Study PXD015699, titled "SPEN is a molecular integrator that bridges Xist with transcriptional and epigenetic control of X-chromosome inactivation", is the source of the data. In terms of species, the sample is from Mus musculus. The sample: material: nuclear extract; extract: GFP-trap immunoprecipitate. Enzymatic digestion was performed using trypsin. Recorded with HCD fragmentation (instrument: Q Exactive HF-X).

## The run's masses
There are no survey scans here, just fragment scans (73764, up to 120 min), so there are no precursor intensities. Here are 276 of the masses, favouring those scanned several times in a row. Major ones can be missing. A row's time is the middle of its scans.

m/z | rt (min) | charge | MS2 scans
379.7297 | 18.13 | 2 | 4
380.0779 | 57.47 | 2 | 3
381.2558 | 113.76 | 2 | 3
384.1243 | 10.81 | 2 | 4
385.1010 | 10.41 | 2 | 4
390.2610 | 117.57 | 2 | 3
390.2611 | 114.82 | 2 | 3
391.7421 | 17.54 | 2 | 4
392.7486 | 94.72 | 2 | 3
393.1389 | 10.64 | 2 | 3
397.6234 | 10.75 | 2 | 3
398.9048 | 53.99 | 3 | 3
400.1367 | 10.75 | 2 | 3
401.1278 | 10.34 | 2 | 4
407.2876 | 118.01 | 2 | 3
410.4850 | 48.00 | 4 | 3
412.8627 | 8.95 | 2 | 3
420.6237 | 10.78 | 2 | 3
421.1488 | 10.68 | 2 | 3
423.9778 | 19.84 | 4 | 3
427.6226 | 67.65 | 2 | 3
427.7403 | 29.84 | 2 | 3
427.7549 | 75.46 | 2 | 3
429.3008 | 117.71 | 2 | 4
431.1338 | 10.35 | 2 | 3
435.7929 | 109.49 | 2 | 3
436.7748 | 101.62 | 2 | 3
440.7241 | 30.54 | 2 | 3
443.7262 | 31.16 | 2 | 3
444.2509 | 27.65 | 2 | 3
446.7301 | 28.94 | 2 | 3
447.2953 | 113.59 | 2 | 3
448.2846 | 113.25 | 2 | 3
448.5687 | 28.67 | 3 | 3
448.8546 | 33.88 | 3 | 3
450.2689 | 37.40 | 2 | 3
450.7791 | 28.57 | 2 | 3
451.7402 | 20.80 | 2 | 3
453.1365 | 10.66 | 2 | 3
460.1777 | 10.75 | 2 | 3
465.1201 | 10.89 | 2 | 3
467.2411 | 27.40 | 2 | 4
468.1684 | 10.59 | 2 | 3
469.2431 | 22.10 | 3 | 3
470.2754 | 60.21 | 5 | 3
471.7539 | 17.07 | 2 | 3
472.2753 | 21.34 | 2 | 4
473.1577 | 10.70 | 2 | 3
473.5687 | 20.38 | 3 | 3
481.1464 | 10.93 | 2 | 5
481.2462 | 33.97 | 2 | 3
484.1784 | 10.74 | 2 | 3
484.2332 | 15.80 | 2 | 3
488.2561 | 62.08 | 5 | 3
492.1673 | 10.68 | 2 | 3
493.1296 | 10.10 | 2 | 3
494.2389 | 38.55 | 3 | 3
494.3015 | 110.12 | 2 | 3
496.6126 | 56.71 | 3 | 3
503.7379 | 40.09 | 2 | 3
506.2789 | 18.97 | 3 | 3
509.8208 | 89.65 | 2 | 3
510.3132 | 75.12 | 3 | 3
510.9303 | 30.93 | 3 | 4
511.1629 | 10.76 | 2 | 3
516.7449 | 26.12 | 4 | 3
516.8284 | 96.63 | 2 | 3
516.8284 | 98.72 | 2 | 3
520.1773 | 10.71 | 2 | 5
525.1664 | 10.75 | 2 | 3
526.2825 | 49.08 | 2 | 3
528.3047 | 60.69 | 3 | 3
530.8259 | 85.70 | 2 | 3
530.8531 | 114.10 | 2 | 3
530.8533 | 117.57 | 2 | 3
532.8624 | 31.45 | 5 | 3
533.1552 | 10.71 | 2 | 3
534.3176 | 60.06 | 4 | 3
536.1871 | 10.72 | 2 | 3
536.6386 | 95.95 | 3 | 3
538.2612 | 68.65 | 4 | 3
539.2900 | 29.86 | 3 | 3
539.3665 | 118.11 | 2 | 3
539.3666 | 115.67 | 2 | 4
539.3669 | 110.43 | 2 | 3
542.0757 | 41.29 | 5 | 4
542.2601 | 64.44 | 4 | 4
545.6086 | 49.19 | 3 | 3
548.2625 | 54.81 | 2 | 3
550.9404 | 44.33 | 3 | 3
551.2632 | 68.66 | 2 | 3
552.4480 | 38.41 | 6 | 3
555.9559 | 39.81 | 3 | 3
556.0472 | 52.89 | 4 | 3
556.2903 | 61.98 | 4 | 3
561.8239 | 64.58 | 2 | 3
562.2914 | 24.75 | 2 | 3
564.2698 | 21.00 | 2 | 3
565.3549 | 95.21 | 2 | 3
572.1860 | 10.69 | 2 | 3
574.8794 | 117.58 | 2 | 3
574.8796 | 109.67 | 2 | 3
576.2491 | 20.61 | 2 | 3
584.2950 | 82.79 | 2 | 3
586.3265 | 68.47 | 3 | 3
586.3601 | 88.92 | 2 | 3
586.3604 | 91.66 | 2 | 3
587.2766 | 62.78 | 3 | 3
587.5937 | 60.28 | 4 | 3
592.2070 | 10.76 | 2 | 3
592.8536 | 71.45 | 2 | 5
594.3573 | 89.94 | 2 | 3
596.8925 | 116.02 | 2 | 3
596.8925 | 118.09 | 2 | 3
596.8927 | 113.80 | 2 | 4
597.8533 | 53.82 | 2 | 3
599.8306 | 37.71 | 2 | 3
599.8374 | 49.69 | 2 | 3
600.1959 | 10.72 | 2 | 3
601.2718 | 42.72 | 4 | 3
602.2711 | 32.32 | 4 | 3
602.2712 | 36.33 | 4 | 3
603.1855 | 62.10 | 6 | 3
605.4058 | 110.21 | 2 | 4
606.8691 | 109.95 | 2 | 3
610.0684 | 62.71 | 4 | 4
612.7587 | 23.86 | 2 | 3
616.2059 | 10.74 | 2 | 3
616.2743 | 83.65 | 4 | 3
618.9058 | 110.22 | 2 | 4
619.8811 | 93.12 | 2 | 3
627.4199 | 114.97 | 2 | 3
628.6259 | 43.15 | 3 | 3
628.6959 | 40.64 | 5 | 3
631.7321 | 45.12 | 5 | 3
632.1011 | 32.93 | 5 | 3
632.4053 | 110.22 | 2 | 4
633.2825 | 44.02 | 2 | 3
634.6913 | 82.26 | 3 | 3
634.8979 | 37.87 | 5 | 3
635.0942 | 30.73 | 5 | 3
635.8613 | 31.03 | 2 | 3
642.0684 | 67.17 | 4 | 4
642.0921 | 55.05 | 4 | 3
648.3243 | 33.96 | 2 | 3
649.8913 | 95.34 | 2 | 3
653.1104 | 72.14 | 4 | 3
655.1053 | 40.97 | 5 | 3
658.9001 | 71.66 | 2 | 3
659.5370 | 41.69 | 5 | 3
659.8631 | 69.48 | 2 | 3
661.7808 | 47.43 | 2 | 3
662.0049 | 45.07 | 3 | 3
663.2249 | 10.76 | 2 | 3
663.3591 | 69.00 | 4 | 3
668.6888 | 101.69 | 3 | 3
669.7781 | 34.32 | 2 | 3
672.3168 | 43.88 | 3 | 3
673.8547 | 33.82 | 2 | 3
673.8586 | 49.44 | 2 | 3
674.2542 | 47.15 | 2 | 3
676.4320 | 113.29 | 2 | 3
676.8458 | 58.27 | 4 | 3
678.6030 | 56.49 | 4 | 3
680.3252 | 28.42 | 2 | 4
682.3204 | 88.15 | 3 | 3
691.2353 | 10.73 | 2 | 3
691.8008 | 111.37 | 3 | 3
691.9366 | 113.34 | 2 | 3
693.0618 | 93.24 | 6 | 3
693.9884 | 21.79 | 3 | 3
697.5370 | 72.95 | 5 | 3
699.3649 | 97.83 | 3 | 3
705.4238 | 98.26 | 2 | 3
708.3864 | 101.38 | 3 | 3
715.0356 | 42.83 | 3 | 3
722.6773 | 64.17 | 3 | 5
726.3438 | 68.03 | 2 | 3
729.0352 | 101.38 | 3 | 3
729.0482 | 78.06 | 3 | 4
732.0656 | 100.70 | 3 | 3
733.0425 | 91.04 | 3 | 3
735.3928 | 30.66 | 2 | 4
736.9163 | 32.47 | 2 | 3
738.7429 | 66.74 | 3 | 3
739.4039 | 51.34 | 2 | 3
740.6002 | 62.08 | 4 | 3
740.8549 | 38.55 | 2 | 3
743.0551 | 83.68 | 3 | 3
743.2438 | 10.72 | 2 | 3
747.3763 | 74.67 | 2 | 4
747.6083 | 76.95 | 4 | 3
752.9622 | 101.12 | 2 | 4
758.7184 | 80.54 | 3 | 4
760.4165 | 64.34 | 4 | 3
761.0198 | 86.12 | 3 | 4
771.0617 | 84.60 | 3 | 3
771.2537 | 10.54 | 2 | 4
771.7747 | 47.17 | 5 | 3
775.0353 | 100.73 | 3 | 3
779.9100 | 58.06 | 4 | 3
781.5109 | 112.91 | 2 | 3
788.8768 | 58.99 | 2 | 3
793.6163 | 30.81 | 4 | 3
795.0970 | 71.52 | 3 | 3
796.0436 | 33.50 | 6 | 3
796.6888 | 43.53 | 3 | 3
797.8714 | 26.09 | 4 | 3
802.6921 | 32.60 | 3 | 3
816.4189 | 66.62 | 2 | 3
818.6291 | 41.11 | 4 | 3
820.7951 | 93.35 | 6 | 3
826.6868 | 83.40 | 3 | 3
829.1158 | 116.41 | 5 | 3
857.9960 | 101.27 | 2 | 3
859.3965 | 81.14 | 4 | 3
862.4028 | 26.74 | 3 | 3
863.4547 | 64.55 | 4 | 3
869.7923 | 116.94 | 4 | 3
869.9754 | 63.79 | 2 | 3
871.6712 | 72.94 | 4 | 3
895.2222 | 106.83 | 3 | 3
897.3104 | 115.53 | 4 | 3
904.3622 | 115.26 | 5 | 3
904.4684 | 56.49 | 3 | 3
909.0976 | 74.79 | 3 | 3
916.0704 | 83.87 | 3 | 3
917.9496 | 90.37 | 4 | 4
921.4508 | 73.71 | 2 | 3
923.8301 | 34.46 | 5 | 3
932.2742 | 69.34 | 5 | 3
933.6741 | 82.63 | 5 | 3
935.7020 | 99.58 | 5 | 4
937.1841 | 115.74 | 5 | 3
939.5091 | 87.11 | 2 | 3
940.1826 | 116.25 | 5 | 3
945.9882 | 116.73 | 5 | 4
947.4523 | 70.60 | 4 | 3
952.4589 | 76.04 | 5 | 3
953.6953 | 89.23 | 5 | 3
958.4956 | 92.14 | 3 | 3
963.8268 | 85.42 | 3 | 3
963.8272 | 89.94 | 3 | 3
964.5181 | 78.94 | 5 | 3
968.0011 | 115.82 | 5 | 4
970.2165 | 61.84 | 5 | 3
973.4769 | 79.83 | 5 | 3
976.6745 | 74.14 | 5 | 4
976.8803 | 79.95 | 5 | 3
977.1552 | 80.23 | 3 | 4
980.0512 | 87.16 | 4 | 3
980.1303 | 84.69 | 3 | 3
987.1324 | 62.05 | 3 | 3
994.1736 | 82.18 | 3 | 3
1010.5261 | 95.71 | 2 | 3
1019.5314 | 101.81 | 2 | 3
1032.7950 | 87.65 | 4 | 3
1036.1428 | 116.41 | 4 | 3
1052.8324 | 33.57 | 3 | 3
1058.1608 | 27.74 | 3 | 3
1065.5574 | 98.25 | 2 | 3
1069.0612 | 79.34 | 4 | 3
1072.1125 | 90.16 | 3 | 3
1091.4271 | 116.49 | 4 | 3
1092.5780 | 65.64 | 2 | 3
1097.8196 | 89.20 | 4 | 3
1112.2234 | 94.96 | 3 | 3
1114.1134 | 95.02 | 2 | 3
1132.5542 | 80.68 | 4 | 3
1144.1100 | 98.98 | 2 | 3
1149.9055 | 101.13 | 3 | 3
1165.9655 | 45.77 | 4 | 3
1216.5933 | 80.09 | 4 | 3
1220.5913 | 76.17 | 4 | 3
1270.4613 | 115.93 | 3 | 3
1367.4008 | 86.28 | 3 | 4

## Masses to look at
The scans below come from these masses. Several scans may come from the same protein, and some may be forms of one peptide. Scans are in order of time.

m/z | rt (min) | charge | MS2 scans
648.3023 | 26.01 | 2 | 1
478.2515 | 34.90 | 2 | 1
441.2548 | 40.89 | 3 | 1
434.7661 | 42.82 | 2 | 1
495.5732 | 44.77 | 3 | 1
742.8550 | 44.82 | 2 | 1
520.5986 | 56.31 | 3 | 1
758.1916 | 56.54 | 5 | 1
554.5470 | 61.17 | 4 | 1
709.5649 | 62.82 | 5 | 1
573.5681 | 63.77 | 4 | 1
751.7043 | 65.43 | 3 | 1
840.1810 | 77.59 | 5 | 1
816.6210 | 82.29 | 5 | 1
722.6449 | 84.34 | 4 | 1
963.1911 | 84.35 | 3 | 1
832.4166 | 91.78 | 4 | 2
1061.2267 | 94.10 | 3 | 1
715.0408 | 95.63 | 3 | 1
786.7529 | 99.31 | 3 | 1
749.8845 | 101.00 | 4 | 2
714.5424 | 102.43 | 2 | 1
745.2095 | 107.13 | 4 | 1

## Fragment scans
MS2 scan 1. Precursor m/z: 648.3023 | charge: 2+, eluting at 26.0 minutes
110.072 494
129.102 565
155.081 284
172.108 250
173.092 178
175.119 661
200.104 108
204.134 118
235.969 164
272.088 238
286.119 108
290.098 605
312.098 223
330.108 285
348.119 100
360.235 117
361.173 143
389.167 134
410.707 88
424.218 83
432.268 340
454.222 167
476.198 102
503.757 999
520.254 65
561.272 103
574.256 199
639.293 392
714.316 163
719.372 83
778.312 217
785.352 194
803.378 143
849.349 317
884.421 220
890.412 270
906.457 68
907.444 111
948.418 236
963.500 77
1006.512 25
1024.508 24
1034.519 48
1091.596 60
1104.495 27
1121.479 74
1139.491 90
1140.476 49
Ion assignments: 175.119 = y1, 272.088 = b3-H2O, 290.098 = b3, 361.173 = a4, 389.167 = b4, 410.707 = y6++, 432.268 = y3, 454.222 = y7++, 476.198 = b5, 503.757 = y8++, 561.272 = y9++, 639.293 = precursor-H2O++, 803.378 = y6-NH3, 890.412 = y7-NH3, 907.444 = y7, 1006.512 = y8, 1121.479 = b10
Interpretation: SSDVSWSDTRR
Confidence in the match: secure, 99%

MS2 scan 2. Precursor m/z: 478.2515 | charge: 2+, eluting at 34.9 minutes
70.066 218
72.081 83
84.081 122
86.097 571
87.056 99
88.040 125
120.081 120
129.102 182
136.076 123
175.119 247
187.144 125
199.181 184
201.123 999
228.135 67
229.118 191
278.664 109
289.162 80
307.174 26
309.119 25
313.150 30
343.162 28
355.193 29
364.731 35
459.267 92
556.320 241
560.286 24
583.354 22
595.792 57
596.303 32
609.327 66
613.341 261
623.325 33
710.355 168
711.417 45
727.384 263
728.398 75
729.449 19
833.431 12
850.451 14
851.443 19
Ion assignments: 70.066 = immonium P, 86.097 = immonium L/I, 87.056 = immonium N, 88.040 = a1, 175.119 = y1, 201.123 = a2, 228.135 = internal-LN, 229.118 = b2, 278.664 = y5++, 289.162 = y2, 307.174 = y6++, 343.162 = b3, 459.267 = y4, 556.320 = y5, 613.341 = y6, 710.355 = y7-NH3, 727.384 = y7
Interpretation: DLNGPGLNR
Confidence in the match: secure, 99%

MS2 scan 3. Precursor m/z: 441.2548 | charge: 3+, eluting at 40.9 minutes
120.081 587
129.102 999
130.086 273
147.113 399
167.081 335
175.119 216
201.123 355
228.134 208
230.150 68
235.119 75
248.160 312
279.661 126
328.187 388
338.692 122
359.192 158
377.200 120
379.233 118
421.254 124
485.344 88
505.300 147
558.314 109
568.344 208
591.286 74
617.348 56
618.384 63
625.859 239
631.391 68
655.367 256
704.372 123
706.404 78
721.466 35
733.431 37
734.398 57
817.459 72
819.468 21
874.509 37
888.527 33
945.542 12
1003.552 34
Ion assignments: 120.081 = immonium F, 129.102 = y1-H2O, 130.086 = y1-NH3, 147.113 = y1, 230.150 = y2-H2O, 248.160 = y2, 359.192 = y3-H2O, 377.200 = y3, 379.233 = y9+++, 505.300 = y4, 568.344 = y9++, 591.286 = b5, 617.348 = y10-NH3++, 618.384 = y5, 625.859 = y10++, 704.372 = b6, 817.459 = b7, 945.542 = b8
Interpretation: ADFRTLLKETK
Confidence in the match: secure, 99%

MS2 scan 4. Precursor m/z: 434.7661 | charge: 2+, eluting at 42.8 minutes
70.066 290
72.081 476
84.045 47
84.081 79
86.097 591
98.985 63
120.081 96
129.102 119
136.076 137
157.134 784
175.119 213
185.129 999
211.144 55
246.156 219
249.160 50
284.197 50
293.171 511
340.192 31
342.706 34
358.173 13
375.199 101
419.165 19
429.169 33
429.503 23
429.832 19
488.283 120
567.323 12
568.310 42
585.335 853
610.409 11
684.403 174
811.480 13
Ion assignments: 70.066 = immonium P, 72.081 = immonium V, 84.045 = immonium E-H2O, 86.097 = immonium L/I, 157.134 = a2, 175.119 = y1, 185.129 = b2, 211.144 = internal-PL, 246.156 = y2, 284.197 = b3, 293.171 = y5++, 342.706 = y6++, 358.173 = y3-NH3, 375.199 = y3, 488.283 = y4, 567.323 = y5-H2O, 568.310 = y5-NH3, 585.335 = y5, 684.403 = y6
Interpretation: AIVPLEAR
Confidence in the match: secure, 99%

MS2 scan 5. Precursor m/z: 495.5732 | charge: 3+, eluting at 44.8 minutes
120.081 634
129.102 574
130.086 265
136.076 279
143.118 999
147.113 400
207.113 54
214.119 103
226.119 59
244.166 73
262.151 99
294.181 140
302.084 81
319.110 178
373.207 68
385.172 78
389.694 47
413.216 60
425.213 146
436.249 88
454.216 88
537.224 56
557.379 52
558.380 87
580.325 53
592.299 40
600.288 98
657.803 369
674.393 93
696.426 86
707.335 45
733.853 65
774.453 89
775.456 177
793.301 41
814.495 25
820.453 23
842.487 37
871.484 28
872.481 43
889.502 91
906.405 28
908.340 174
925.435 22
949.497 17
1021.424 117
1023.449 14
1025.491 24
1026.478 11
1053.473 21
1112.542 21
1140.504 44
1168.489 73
Ion assignments: 120.081 = immonium F, 129.102 = y1-H2O, 130.086 = y1-NH3, 143.118 = a2, 147.113 = y1, 294.181 = y2, 600.288 = y10++, 657.803 = y11++, 707.335 = y12++, 1112.542 = y9
Interpretation: AVDSSSMREDLFK
Confidence in the match: secure, 99%

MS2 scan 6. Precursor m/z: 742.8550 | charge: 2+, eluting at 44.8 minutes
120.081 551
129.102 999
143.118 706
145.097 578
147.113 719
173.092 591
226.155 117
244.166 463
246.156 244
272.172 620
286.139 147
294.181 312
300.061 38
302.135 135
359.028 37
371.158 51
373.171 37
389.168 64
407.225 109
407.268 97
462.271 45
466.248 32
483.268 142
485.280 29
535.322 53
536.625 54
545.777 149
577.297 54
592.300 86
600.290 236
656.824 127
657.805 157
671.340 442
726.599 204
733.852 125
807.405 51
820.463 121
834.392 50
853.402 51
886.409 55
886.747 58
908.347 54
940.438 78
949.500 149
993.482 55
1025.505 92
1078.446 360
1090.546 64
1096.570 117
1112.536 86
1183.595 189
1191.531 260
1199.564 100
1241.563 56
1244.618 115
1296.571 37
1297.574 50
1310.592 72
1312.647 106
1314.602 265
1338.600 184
The same neutral mass as scan 5, in a different charge state and at about the same time. Recurring here: scan 5's y1, y2, y9, y10++ and y11++.
Ion assignments: 120.081 = immonium F, 129.102 = y1-H2O, 143.118 = a2, 147.113 = y1, 286.139 = b3, 294.181 = y2, 302.135 = internal-VDS, 373.171 = b4, 389.168 = internal-VDSS, 407.268 = y3, 600.290 = y10++, 657.805 = y11++, 733.852 = precursor-H2O++, 1025.505 = y8, 1078.446 = b10, 1112.536 = y9, 1191.531 = b11, 1199.564 = y10, 1297.574 = y11-NH3, 1314.602 = y11, 1338.600 = b12
Interpretation: AVDSSSMREDLFK
Confidence in the match: secure, 99%

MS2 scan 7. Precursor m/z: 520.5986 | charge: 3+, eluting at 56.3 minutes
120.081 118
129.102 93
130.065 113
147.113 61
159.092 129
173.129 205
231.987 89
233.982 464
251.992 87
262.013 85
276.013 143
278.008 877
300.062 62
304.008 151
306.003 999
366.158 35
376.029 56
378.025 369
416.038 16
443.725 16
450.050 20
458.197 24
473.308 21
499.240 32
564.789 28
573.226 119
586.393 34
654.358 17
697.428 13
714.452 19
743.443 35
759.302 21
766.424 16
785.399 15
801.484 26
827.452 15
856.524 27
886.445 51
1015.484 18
Ion assignments: 129.102 = y1-H2O, 147.113 = y1, 159.092 = immonium W, 458.197 = b4, 473.308 = y4, 573.226 = b5, 586.393 = y5, 697.428 = y6-NH3, 714.452 = y6, 759.302 = b6, 801.484 = y7
Interpretation: REGDDWSQLNVLK
Confidence in the match: probable, 90%

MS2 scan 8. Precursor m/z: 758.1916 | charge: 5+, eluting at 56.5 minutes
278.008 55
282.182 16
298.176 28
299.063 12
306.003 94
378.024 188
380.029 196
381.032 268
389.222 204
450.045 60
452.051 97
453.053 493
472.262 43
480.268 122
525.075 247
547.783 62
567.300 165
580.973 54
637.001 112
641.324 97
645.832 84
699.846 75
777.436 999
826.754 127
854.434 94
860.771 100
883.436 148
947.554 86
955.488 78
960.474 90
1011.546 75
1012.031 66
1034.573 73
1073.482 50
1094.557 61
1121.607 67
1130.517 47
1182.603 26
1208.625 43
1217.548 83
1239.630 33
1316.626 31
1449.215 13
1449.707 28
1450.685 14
Ion assignments: 282.182 = internal-PAL, 298.176 = internal-SLP, 389.222 = y7++, 480.268 = y4, 547.783 = b10++, 567.300 = y5, 580.973 = b16+++, 637.001 = b18+++, 777.436 = y7, 826.754 = b26+++, 883.436 = y20++, 1011.546 = b19++, 1034.573 = y10, 1094.557 = b10, 1121.607 = y11, 1182.603 = b25++, 1239.630 = b26++, 1449.215 = b31++, 1449.707 = b31++ isotope
Interpretation: SRESLSLPSHPLEHLGPALGGGGGGNTSSSGLPLSPAHR
Confidence in the match: probable, 90%

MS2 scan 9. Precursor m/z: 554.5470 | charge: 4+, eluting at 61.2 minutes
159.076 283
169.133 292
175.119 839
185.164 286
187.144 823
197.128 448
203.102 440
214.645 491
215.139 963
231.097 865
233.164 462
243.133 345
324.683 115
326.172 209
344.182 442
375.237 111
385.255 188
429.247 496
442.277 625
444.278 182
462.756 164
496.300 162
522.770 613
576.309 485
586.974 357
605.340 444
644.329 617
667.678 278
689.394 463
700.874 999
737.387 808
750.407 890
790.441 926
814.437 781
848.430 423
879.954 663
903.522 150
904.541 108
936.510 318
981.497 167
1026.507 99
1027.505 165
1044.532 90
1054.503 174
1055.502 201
Ion assignments: 175.119 = y1, 187.144 = a2, 197.128 = b2-H2O, 203.102 = internal-TE-CO, 215.139 = b2, 231.097 = internal-TE, 243.133 = internal-EL, 326.172 = b3-H2O, 344.182 = b3, 522.770 = y8++, 586.974 = y14+++, 644.329 = y10++, 667.678 = y16+++, 700.874 = y11++, 750.407 = y12++, 814.437 = y13++, 879.954 = y14++, 1027.505 = y8-NH3, 1044.532 = y8
Interpretation: ITELMQVLKDLNHGRYER
Confidence in the match: secure, 99%
Further peaks fit a co-eluting peptide: GFITLSNLSR (2+), giving 375.237 = y3, 576.309 = y5, 689.394 = y6, 790.441 = y7, 903.522 = y8

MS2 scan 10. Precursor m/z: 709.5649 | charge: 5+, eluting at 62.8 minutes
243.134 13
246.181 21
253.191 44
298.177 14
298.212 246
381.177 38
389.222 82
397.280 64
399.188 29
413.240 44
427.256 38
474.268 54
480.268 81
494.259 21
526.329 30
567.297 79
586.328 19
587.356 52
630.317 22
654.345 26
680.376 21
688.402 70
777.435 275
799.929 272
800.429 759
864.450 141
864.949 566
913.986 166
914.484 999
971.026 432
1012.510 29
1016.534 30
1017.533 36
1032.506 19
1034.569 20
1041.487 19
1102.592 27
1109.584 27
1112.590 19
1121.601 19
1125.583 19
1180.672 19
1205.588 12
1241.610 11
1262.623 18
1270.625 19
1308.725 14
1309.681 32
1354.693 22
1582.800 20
Compared with scan 8, this peptide measures about 243.13 Da lighter. Recurring here: that scan's y4, y5, y7, y7++, y10 and y11.
Ion assignments: 389.222 = y7++, 399.188 = b4-H2O, 474.268 = y9++, 480.268 = y4, 494.259 = y15+++, 567.297 = y5, 680.376 = y6, 777.435 = y7, 1017.533 = y10-NH3, 1034.569 = y10, 1121.601 = y11, 1309.681 = y13
Interpretation: ESLSLPSHPLEHLGPALGGGGGGNTSSSGLPLSPAHR
Confidence in the match: probable, 90%

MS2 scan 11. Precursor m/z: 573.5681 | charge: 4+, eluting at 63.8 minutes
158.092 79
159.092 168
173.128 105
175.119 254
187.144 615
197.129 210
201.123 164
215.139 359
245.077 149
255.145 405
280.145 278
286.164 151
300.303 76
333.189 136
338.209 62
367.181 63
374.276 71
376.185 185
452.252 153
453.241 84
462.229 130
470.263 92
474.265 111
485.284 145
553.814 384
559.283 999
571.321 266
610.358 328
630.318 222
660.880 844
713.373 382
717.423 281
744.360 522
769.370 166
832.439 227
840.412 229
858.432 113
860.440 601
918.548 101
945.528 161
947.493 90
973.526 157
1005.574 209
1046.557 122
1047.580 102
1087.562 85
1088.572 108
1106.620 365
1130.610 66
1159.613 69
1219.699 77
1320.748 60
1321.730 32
Ion assignments: 159.092 = immonium W, 338.209 = b3-NH3, 374.276 = y3, 452.252 = b4-H2O, 453.241 = b4-NH3, 470.263 = b4, 553.814 = y9++, 610.358 = y10++, 660.880 = y11++, 717.423 = y12++, 769.370 = b7-H2O, 840.412 = b8-H2O, 858.432 = b8, 918.548 = y7, 1005.574 = y8, 1106.620 = y9, 1219.699 = y10, 1320.748 = y11
Interpretation: QLLDETSAITLTSTWKEVKK
Confidence in the match: probable, 90%

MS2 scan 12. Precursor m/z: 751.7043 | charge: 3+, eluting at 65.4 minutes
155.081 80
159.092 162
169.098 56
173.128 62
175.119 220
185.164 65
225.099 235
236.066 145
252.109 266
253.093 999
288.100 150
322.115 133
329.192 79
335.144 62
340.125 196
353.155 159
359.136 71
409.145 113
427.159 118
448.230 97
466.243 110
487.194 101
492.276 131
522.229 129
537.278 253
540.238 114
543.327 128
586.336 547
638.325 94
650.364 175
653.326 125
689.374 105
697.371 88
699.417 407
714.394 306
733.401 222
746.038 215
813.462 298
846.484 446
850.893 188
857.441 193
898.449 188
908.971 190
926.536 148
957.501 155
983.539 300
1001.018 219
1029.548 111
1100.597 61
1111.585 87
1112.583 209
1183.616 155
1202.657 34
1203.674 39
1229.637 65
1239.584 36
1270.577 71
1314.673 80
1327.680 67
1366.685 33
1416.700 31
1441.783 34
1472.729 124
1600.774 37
Ion assignments: 155.081 = internal-GP, 175.119 = y1, 225.099 = a2, 253.093 = b2, 322.115 = b3-H2O, 329.192 = y3, 340.125 = b3, 409.145 = b4-H2O, 427.159 = b4, 492.276 = y9++, 522.229 = b5-H2O, 540.238 = b5, 543.327 = y5, 653.326 = b6, 699.417 = y7, 746.038 = precursor-NH3+++, 846.484 = y8, 857.441 = y16++, 957.501 = y18++, 983.539 = y9, 1001.018 = y19++, 1112.583 = y10, 1183.616 = y11, 1270.577 = b12, 1314.673 = y12, 1472.729 = y14, 1600.774 = y15
Interpretation: DHSSLLQGTMAEHFGVLTGPR
Confidence in the match: secure, 99%

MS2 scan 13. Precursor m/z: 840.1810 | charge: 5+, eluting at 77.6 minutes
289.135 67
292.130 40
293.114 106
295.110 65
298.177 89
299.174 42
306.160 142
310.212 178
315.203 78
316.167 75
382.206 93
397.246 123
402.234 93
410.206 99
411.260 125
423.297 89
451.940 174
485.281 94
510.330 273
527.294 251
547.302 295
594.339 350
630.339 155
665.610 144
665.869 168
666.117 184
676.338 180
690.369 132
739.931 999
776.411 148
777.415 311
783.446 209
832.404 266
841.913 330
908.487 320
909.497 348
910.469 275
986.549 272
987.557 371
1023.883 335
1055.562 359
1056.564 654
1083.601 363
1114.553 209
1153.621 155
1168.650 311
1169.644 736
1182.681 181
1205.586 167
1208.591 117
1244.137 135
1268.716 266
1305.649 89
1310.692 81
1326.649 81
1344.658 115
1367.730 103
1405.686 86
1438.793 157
Ion assignments: no assignments
Interpretation: no reliable match

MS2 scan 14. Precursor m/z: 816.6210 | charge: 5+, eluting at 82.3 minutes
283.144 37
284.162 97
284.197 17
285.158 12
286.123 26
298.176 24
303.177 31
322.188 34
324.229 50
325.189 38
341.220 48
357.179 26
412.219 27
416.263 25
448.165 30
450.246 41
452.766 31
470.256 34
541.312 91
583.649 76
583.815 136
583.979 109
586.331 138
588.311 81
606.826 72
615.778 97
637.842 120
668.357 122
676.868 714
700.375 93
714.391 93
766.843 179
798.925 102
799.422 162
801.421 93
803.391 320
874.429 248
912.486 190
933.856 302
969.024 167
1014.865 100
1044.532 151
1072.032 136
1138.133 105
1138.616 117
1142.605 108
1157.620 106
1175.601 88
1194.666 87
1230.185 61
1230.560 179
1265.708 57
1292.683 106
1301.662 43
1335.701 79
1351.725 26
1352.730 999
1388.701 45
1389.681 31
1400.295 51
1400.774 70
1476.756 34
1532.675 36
Ion assignments: 283.144 = y4++, 303.177 = y2, 450.246 = y3, 615.778 = y11++, 766.843 = y15++, 798.925 = b15++, 799.422 = b15++ isotope, 912.486 = b17++, 969.024 = b18++, 1072.032 = y21++, 1230.560 = y11, 1265.708 = b24-NH3++, 1532.675 = y15
Interpretation: IHNFLKGNPGFSGLNLNIPILSSLGSSAPSEGHASDFQR
Confidence in the match: uncertain, 60%

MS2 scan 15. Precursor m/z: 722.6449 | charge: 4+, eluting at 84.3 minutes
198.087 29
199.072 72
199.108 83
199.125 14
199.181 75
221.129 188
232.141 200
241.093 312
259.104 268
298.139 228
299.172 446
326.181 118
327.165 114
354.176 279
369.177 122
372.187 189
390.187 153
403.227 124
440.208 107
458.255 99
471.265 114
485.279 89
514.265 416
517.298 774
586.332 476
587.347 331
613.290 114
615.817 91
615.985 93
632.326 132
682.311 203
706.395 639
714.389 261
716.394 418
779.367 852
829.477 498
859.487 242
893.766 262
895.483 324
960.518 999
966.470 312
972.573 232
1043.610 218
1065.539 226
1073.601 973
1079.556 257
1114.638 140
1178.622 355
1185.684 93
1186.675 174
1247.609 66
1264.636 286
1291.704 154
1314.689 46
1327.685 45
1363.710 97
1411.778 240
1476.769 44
Ion assignments: 298.139 = internal-PEA, 299.172 = b3, 369.177 = internal-PEAA, 471.265 = y14+++, 517.298 = y5, 632.326 = y6, 706.395 = y14++, 859.487 = y8, 972.573 = y9, 1043.610 = y10, 1114.638 = y11, 1185.684 = y12, 1247.609 = b11-NH3, 1264.636 = b11, 1363.710 = b12, 1411.778 = y14
Interpretation: NAIIFRESFADVLPEAAALVKDPSVSK
Confidence in the match: probable, 90%
Further peaks fit a co-eluting peptide: GNSIIMLEALERV (2+), giving 259.104 = b3, 372.187 = b4, 403.227 = y3, 716.394 = y6, 829.477 = y7, 960.518 = y8, 1073.601 = y9

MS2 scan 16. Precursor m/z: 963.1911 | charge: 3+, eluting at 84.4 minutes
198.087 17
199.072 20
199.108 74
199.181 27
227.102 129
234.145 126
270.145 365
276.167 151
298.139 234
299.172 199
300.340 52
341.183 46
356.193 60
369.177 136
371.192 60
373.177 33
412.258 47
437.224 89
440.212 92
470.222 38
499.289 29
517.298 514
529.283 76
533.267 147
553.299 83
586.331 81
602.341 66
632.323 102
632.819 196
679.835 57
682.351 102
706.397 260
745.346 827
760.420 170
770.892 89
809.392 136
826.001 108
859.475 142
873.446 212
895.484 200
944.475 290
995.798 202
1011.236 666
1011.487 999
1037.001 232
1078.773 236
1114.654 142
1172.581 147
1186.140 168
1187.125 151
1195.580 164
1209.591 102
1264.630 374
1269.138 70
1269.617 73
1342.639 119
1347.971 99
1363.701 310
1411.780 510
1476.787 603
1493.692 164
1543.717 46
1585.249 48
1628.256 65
The same neutral mass as scan 15, in a different charge state and at about the same time. The peaks in common include scan 15's b3, b11, b12, y5, y6, y11, y14 and y14++.
Ion assignments: 234.145 = y2, 298.139 = internal-PEA, 299.172 = b3, 341.183 = internal-KDP, 369.177 = internal-PEAA, 371.192 = internal-PSVS, 412.258 = b4, 440.212 = internal-PEAAA, 499.289 = y5-H2O, 517.298 = y5, 553.299 = internal-PEAAAL, 632.323 = y6, 632.819 = b11++, 682.351 = b12++, 706.397 = y14++, 760.420 = y7, 1114.654 = y11, 1186.140 = b22++, 1264.630 = b11, 1363.701 = b12, 1411.780 = y14, 1476.787 = b13
Interpretation: NAIIFRESFADVLPEAAALVKDPSVSK
Confidence in the match: probable, 90%

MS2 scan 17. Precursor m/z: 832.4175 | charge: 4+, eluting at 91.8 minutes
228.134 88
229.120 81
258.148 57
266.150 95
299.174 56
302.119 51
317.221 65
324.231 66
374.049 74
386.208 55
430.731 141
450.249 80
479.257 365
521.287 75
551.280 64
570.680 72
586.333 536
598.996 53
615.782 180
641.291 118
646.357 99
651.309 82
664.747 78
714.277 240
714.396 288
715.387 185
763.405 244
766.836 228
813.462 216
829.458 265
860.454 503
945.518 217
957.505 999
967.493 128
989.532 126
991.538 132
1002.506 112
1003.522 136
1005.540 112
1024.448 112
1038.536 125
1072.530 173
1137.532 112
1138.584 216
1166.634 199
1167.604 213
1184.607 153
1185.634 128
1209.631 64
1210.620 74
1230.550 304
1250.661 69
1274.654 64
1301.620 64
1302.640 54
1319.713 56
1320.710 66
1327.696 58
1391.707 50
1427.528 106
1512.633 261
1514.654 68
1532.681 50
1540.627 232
Ion assignments: 450.249 = y3, 615.782 = y11++, 651.309 = y12++, 766.836 = y15++, 1184.607 = b12, 1230.550 = y11, 1302.640 = b27++, 1514.654 = y15-H2O, 1532.681 = y15
Interpretation: GNPGFSGLNLNIPILSSLGSSAPSEGHASDFQR
Confidence in the match: uncertain, 60%

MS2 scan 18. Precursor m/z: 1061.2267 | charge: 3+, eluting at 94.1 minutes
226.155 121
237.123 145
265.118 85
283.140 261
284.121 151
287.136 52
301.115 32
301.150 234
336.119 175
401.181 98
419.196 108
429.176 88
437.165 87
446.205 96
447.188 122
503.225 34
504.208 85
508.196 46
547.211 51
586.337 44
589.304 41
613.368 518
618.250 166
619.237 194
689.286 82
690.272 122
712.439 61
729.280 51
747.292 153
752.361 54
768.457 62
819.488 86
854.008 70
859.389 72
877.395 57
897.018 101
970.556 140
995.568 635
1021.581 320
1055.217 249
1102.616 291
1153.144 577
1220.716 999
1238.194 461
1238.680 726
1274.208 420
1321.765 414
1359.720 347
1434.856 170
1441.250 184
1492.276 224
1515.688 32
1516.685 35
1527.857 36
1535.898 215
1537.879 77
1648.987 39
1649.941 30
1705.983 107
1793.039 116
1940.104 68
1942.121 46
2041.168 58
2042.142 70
Ion assignments: 226.155 = internal-PK, 237.123 = internal-TY-CO, 265.118 = internal-TY, 283.140 = b3-H2O, 284.121 = b3-NH3, 287.136 = y2-NH3, 301.115 = internal-GDAG, 301.150 = b3, 336.119 = internal-YGD, 437.165 = internal-TYGD, 446.205 = b4-H2O, 447.188 = b4-NH3, 503.225 = b5-H2O, 504.208 = b5-NH3, 613.368 = y5, 618.250 = b6-H2O, 619.237 = b6-NH3, 689.286 = b7-H2O, 690.272 = b7-NH3, 712.439 = y6, 747.292 = b8-NH3, 768.457 = y13++, 859.389 = b9-H2O, 877.395 = b9, 897.018 = y16++, 970.556 = y17++, 995.568 = y8, 1055.217 = precursor-H2O+++, 1102.616 = y19++, 1153.144 = y20++, 1220.716 = y10, 1238.194 = y22++, 1321.765 = y11, 1359.720 = y25++, 1434.856 = y12, 1441.250 = y26++, 1515.688 = b15-H2O, 1516.685 = b15-NH3, 1535.898 = y13, 1648.987 = y14, 1705.983 = y15, 1793.039 = y16, 1940.104 = y17, 2041.168 = y18
Interpretation: QATYGDAGLTYTFSGLTLTPKPWVPVLER
Confidence in the match: secure, 99%

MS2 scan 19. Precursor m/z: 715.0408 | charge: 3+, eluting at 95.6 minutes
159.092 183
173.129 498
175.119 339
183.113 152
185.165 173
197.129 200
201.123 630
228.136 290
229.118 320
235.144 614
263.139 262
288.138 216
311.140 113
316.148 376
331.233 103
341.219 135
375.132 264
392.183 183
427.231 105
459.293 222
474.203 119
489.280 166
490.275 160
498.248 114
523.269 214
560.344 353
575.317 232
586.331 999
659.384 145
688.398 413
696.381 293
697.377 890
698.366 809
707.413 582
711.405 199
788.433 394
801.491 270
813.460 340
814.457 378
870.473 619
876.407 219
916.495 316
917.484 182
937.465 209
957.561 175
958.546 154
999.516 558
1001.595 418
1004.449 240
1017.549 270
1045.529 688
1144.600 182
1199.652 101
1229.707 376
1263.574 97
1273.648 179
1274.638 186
Ion assignments: 201.123 = y2-NH3, 331.233 = y3, 392.183 = internal-VEY, 427.231 = y8-NH3++, 459.293 = y5, 523.269 = b8++, 560.344 = y6, 659.384 = b5, 707.413 = y7, 788.433 = b6, 870.473 = y8, 916.495 = b7, 999.516 = y9, 1045.529 = b8, 1144.600 = b9, 1273.648 = b10
Interpretation: IFRELEQEVEYFTGALAK
Confidence in the match: secure, 99%

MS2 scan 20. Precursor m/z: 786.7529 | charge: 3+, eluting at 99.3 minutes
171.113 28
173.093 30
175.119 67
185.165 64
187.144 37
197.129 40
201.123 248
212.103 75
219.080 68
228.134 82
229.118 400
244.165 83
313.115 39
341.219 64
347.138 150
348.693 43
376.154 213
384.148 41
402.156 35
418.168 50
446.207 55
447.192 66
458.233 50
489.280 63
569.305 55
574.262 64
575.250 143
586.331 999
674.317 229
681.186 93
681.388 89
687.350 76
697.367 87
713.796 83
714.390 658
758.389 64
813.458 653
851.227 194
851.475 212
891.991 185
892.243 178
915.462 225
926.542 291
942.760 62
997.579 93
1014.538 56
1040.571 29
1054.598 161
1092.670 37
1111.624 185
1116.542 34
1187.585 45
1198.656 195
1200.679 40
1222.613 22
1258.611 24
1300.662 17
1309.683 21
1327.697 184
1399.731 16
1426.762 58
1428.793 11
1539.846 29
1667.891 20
Ion assignments: no assignments
Interpretation: no peptide assigned

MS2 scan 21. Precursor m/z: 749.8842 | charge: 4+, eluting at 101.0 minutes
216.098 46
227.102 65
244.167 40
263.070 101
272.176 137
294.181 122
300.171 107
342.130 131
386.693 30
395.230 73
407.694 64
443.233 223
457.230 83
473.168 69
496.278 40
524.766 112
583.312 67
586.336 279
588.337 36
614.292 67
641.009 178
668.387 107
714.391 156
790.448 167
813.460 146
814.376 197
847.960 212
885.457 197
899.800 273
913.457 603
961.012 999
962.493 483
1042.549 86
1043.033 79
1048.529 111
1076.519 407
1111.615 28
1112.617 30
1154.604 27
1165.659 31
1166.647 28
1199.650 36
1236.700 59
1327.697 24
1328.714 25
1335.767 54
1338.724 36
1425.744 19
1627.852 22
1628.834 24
Ion assignments: 227.102 = internal-PE, 272.176 = a2, 294.181 = y2, 300.171 = b2, 342.130 = internal-PED, 395.230 = y3, 407.694 = b6++, 457.230 = b7++, 473.168 = internal-PEDM, 496.278 = y4, 583.312 = y5, 641.009 = y17+++, 668.387 = y12++, 790.448 = y14++, 847.960 = y15++, 885.457 = a7, 899.800 = y23+++, 913.457 = b7, 961.012 = y17++, 1042.549 = y18++, 1048.529 = a8, 1076.519 = b8, 1165.659 = y10, 1236.700 = y11, 1335.767 = y12
Interpretation: IWEDRNVYPEDMIVALREALSTTFK
Confidence in the match: secure, 99%

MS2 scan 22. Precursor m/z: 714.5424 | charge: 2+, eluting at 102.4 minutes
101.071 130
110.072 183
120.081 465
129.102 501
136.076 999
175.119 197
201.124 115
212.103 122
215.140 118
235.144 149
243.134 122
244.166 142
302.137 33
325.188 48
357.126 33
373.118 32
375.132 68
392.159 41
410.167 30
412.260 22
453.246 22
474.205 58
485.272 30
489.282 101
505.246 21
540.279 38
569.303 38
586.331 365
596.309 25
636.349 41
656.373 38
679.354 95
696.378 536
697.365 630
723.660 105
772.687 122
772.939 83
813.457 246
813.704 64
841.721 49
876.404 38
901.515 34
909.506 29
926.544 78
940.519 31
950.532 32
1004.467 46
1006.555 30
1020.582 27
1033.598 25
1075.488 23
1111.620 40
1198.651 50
Ion assignments: no assignments
Interpretation: not identified

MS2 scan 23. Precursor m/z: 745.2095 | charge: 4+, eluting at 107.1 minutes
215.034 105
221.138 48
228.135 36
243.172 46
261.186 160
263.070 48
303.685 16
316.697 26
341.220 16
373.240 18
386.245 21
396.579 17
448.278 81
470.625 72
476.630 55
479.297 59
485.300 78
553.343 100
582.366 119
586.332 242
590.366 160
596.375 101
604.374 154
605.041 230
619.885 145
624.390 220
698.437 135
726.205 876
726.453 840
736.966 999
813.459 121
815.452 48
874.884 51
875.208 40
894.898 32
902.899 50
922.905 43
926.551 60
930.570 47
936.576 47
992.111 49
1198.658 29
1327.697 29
Ion assignments: no assignments
Interpretation: no peptide assigned

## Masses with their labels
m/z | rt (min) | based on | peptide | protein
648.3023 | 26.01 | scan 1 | SSDVSWSDTRR | Tcerg1
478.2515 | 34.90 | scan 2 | DLNGPGLNR | Rprd2
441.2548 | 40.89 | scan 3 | ADFRTLLKETK | Tcerg1
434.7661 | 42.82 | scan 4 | AIVPLEAR | Tcerg1
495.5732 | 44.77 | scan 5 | AVDSSSMREDLFK | Tcerg1
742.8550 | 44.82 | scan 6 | AVDSSSMREDLFK | Tcerg1
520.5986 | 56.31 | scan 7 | REGDDWSQLNVLK | Scnm1
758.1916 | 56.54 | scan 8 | SRESLSLPSHPLEHLGPALGGGGGGNTSSSGLPLSPAHR | Rprd2
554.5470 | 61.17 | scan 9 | ITELMQVLKDLNHGRYER | Abcd3
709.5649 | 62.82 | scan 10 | ESLSLPSHPLEHLGPALGGGGGGNTSSSGLPLSPAHR | Rprd2
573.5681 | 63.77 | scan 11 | QLLDETSAITLTSTWKEVKK | Tcerg1
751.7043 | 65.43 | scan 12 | DHSSLLQGTMAEHFGVLTGPR | Rprd2
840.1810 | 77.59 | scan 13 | unlabelled | -
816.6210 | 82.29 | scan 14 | IHNFLKGNPGFSGLNLNIPILSSLGSSAPSEGHASDFQR (uncertain) | Rprd2, if the peptide is right
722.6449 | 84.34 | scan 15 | NAIIFRESFADVLPEAAALVKDPSVSK | Rprd2
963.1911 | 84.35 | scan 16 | NAIIFRESFADVLPEAAALVKDPSVSK | Rprd2
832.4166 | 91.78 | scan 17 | GNPGFSGLNLNIPILSSLGSSAPSEGHASDFQR (uncertain) | Rprd2, if the peptide is right
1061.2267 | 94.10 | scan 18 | QATYGDAGLTYTFSGLTLTPKPWVPVLER | Alkbh2
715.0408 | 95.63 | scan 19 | IFRELEQEVEYFTGALAK | Alkbh2
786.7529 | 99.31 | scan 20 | unlabelled | -
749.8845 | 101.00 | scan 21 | IWEDRNVYPEDMIVALREALSTTFK | a variant or close relative of Rprd2
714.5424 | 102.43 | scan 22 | unlabelled | -
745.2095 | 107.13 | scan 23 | unlabelled | -

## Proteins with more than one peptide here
- Scans 1, 3, 4, 5, 6 and 11: 5 peptides of Transcription elongation regulator 1 (Tcerg1, Q8CGF7). These scans cover residues 657-664, 831-843, 915-925, 965-984 and 1019-1029 of its 1100 residues.
- Scans 2, 8, 10, 12, 15, 16 and 21: 6 peptides of Regulation of nuclear pre-mRNA domain-containing protein 2 (Rprd2, Q6NXI6) or of its close relatives. Scans 14 and 17 may belong here too.
- Scans 18 and 19: 2 peptides of DNA oxidative demethylase ALKBH2 (Alkbh2, Q6P6J4). These scans cover residues 59-76 and 90-118 of its 239 residues.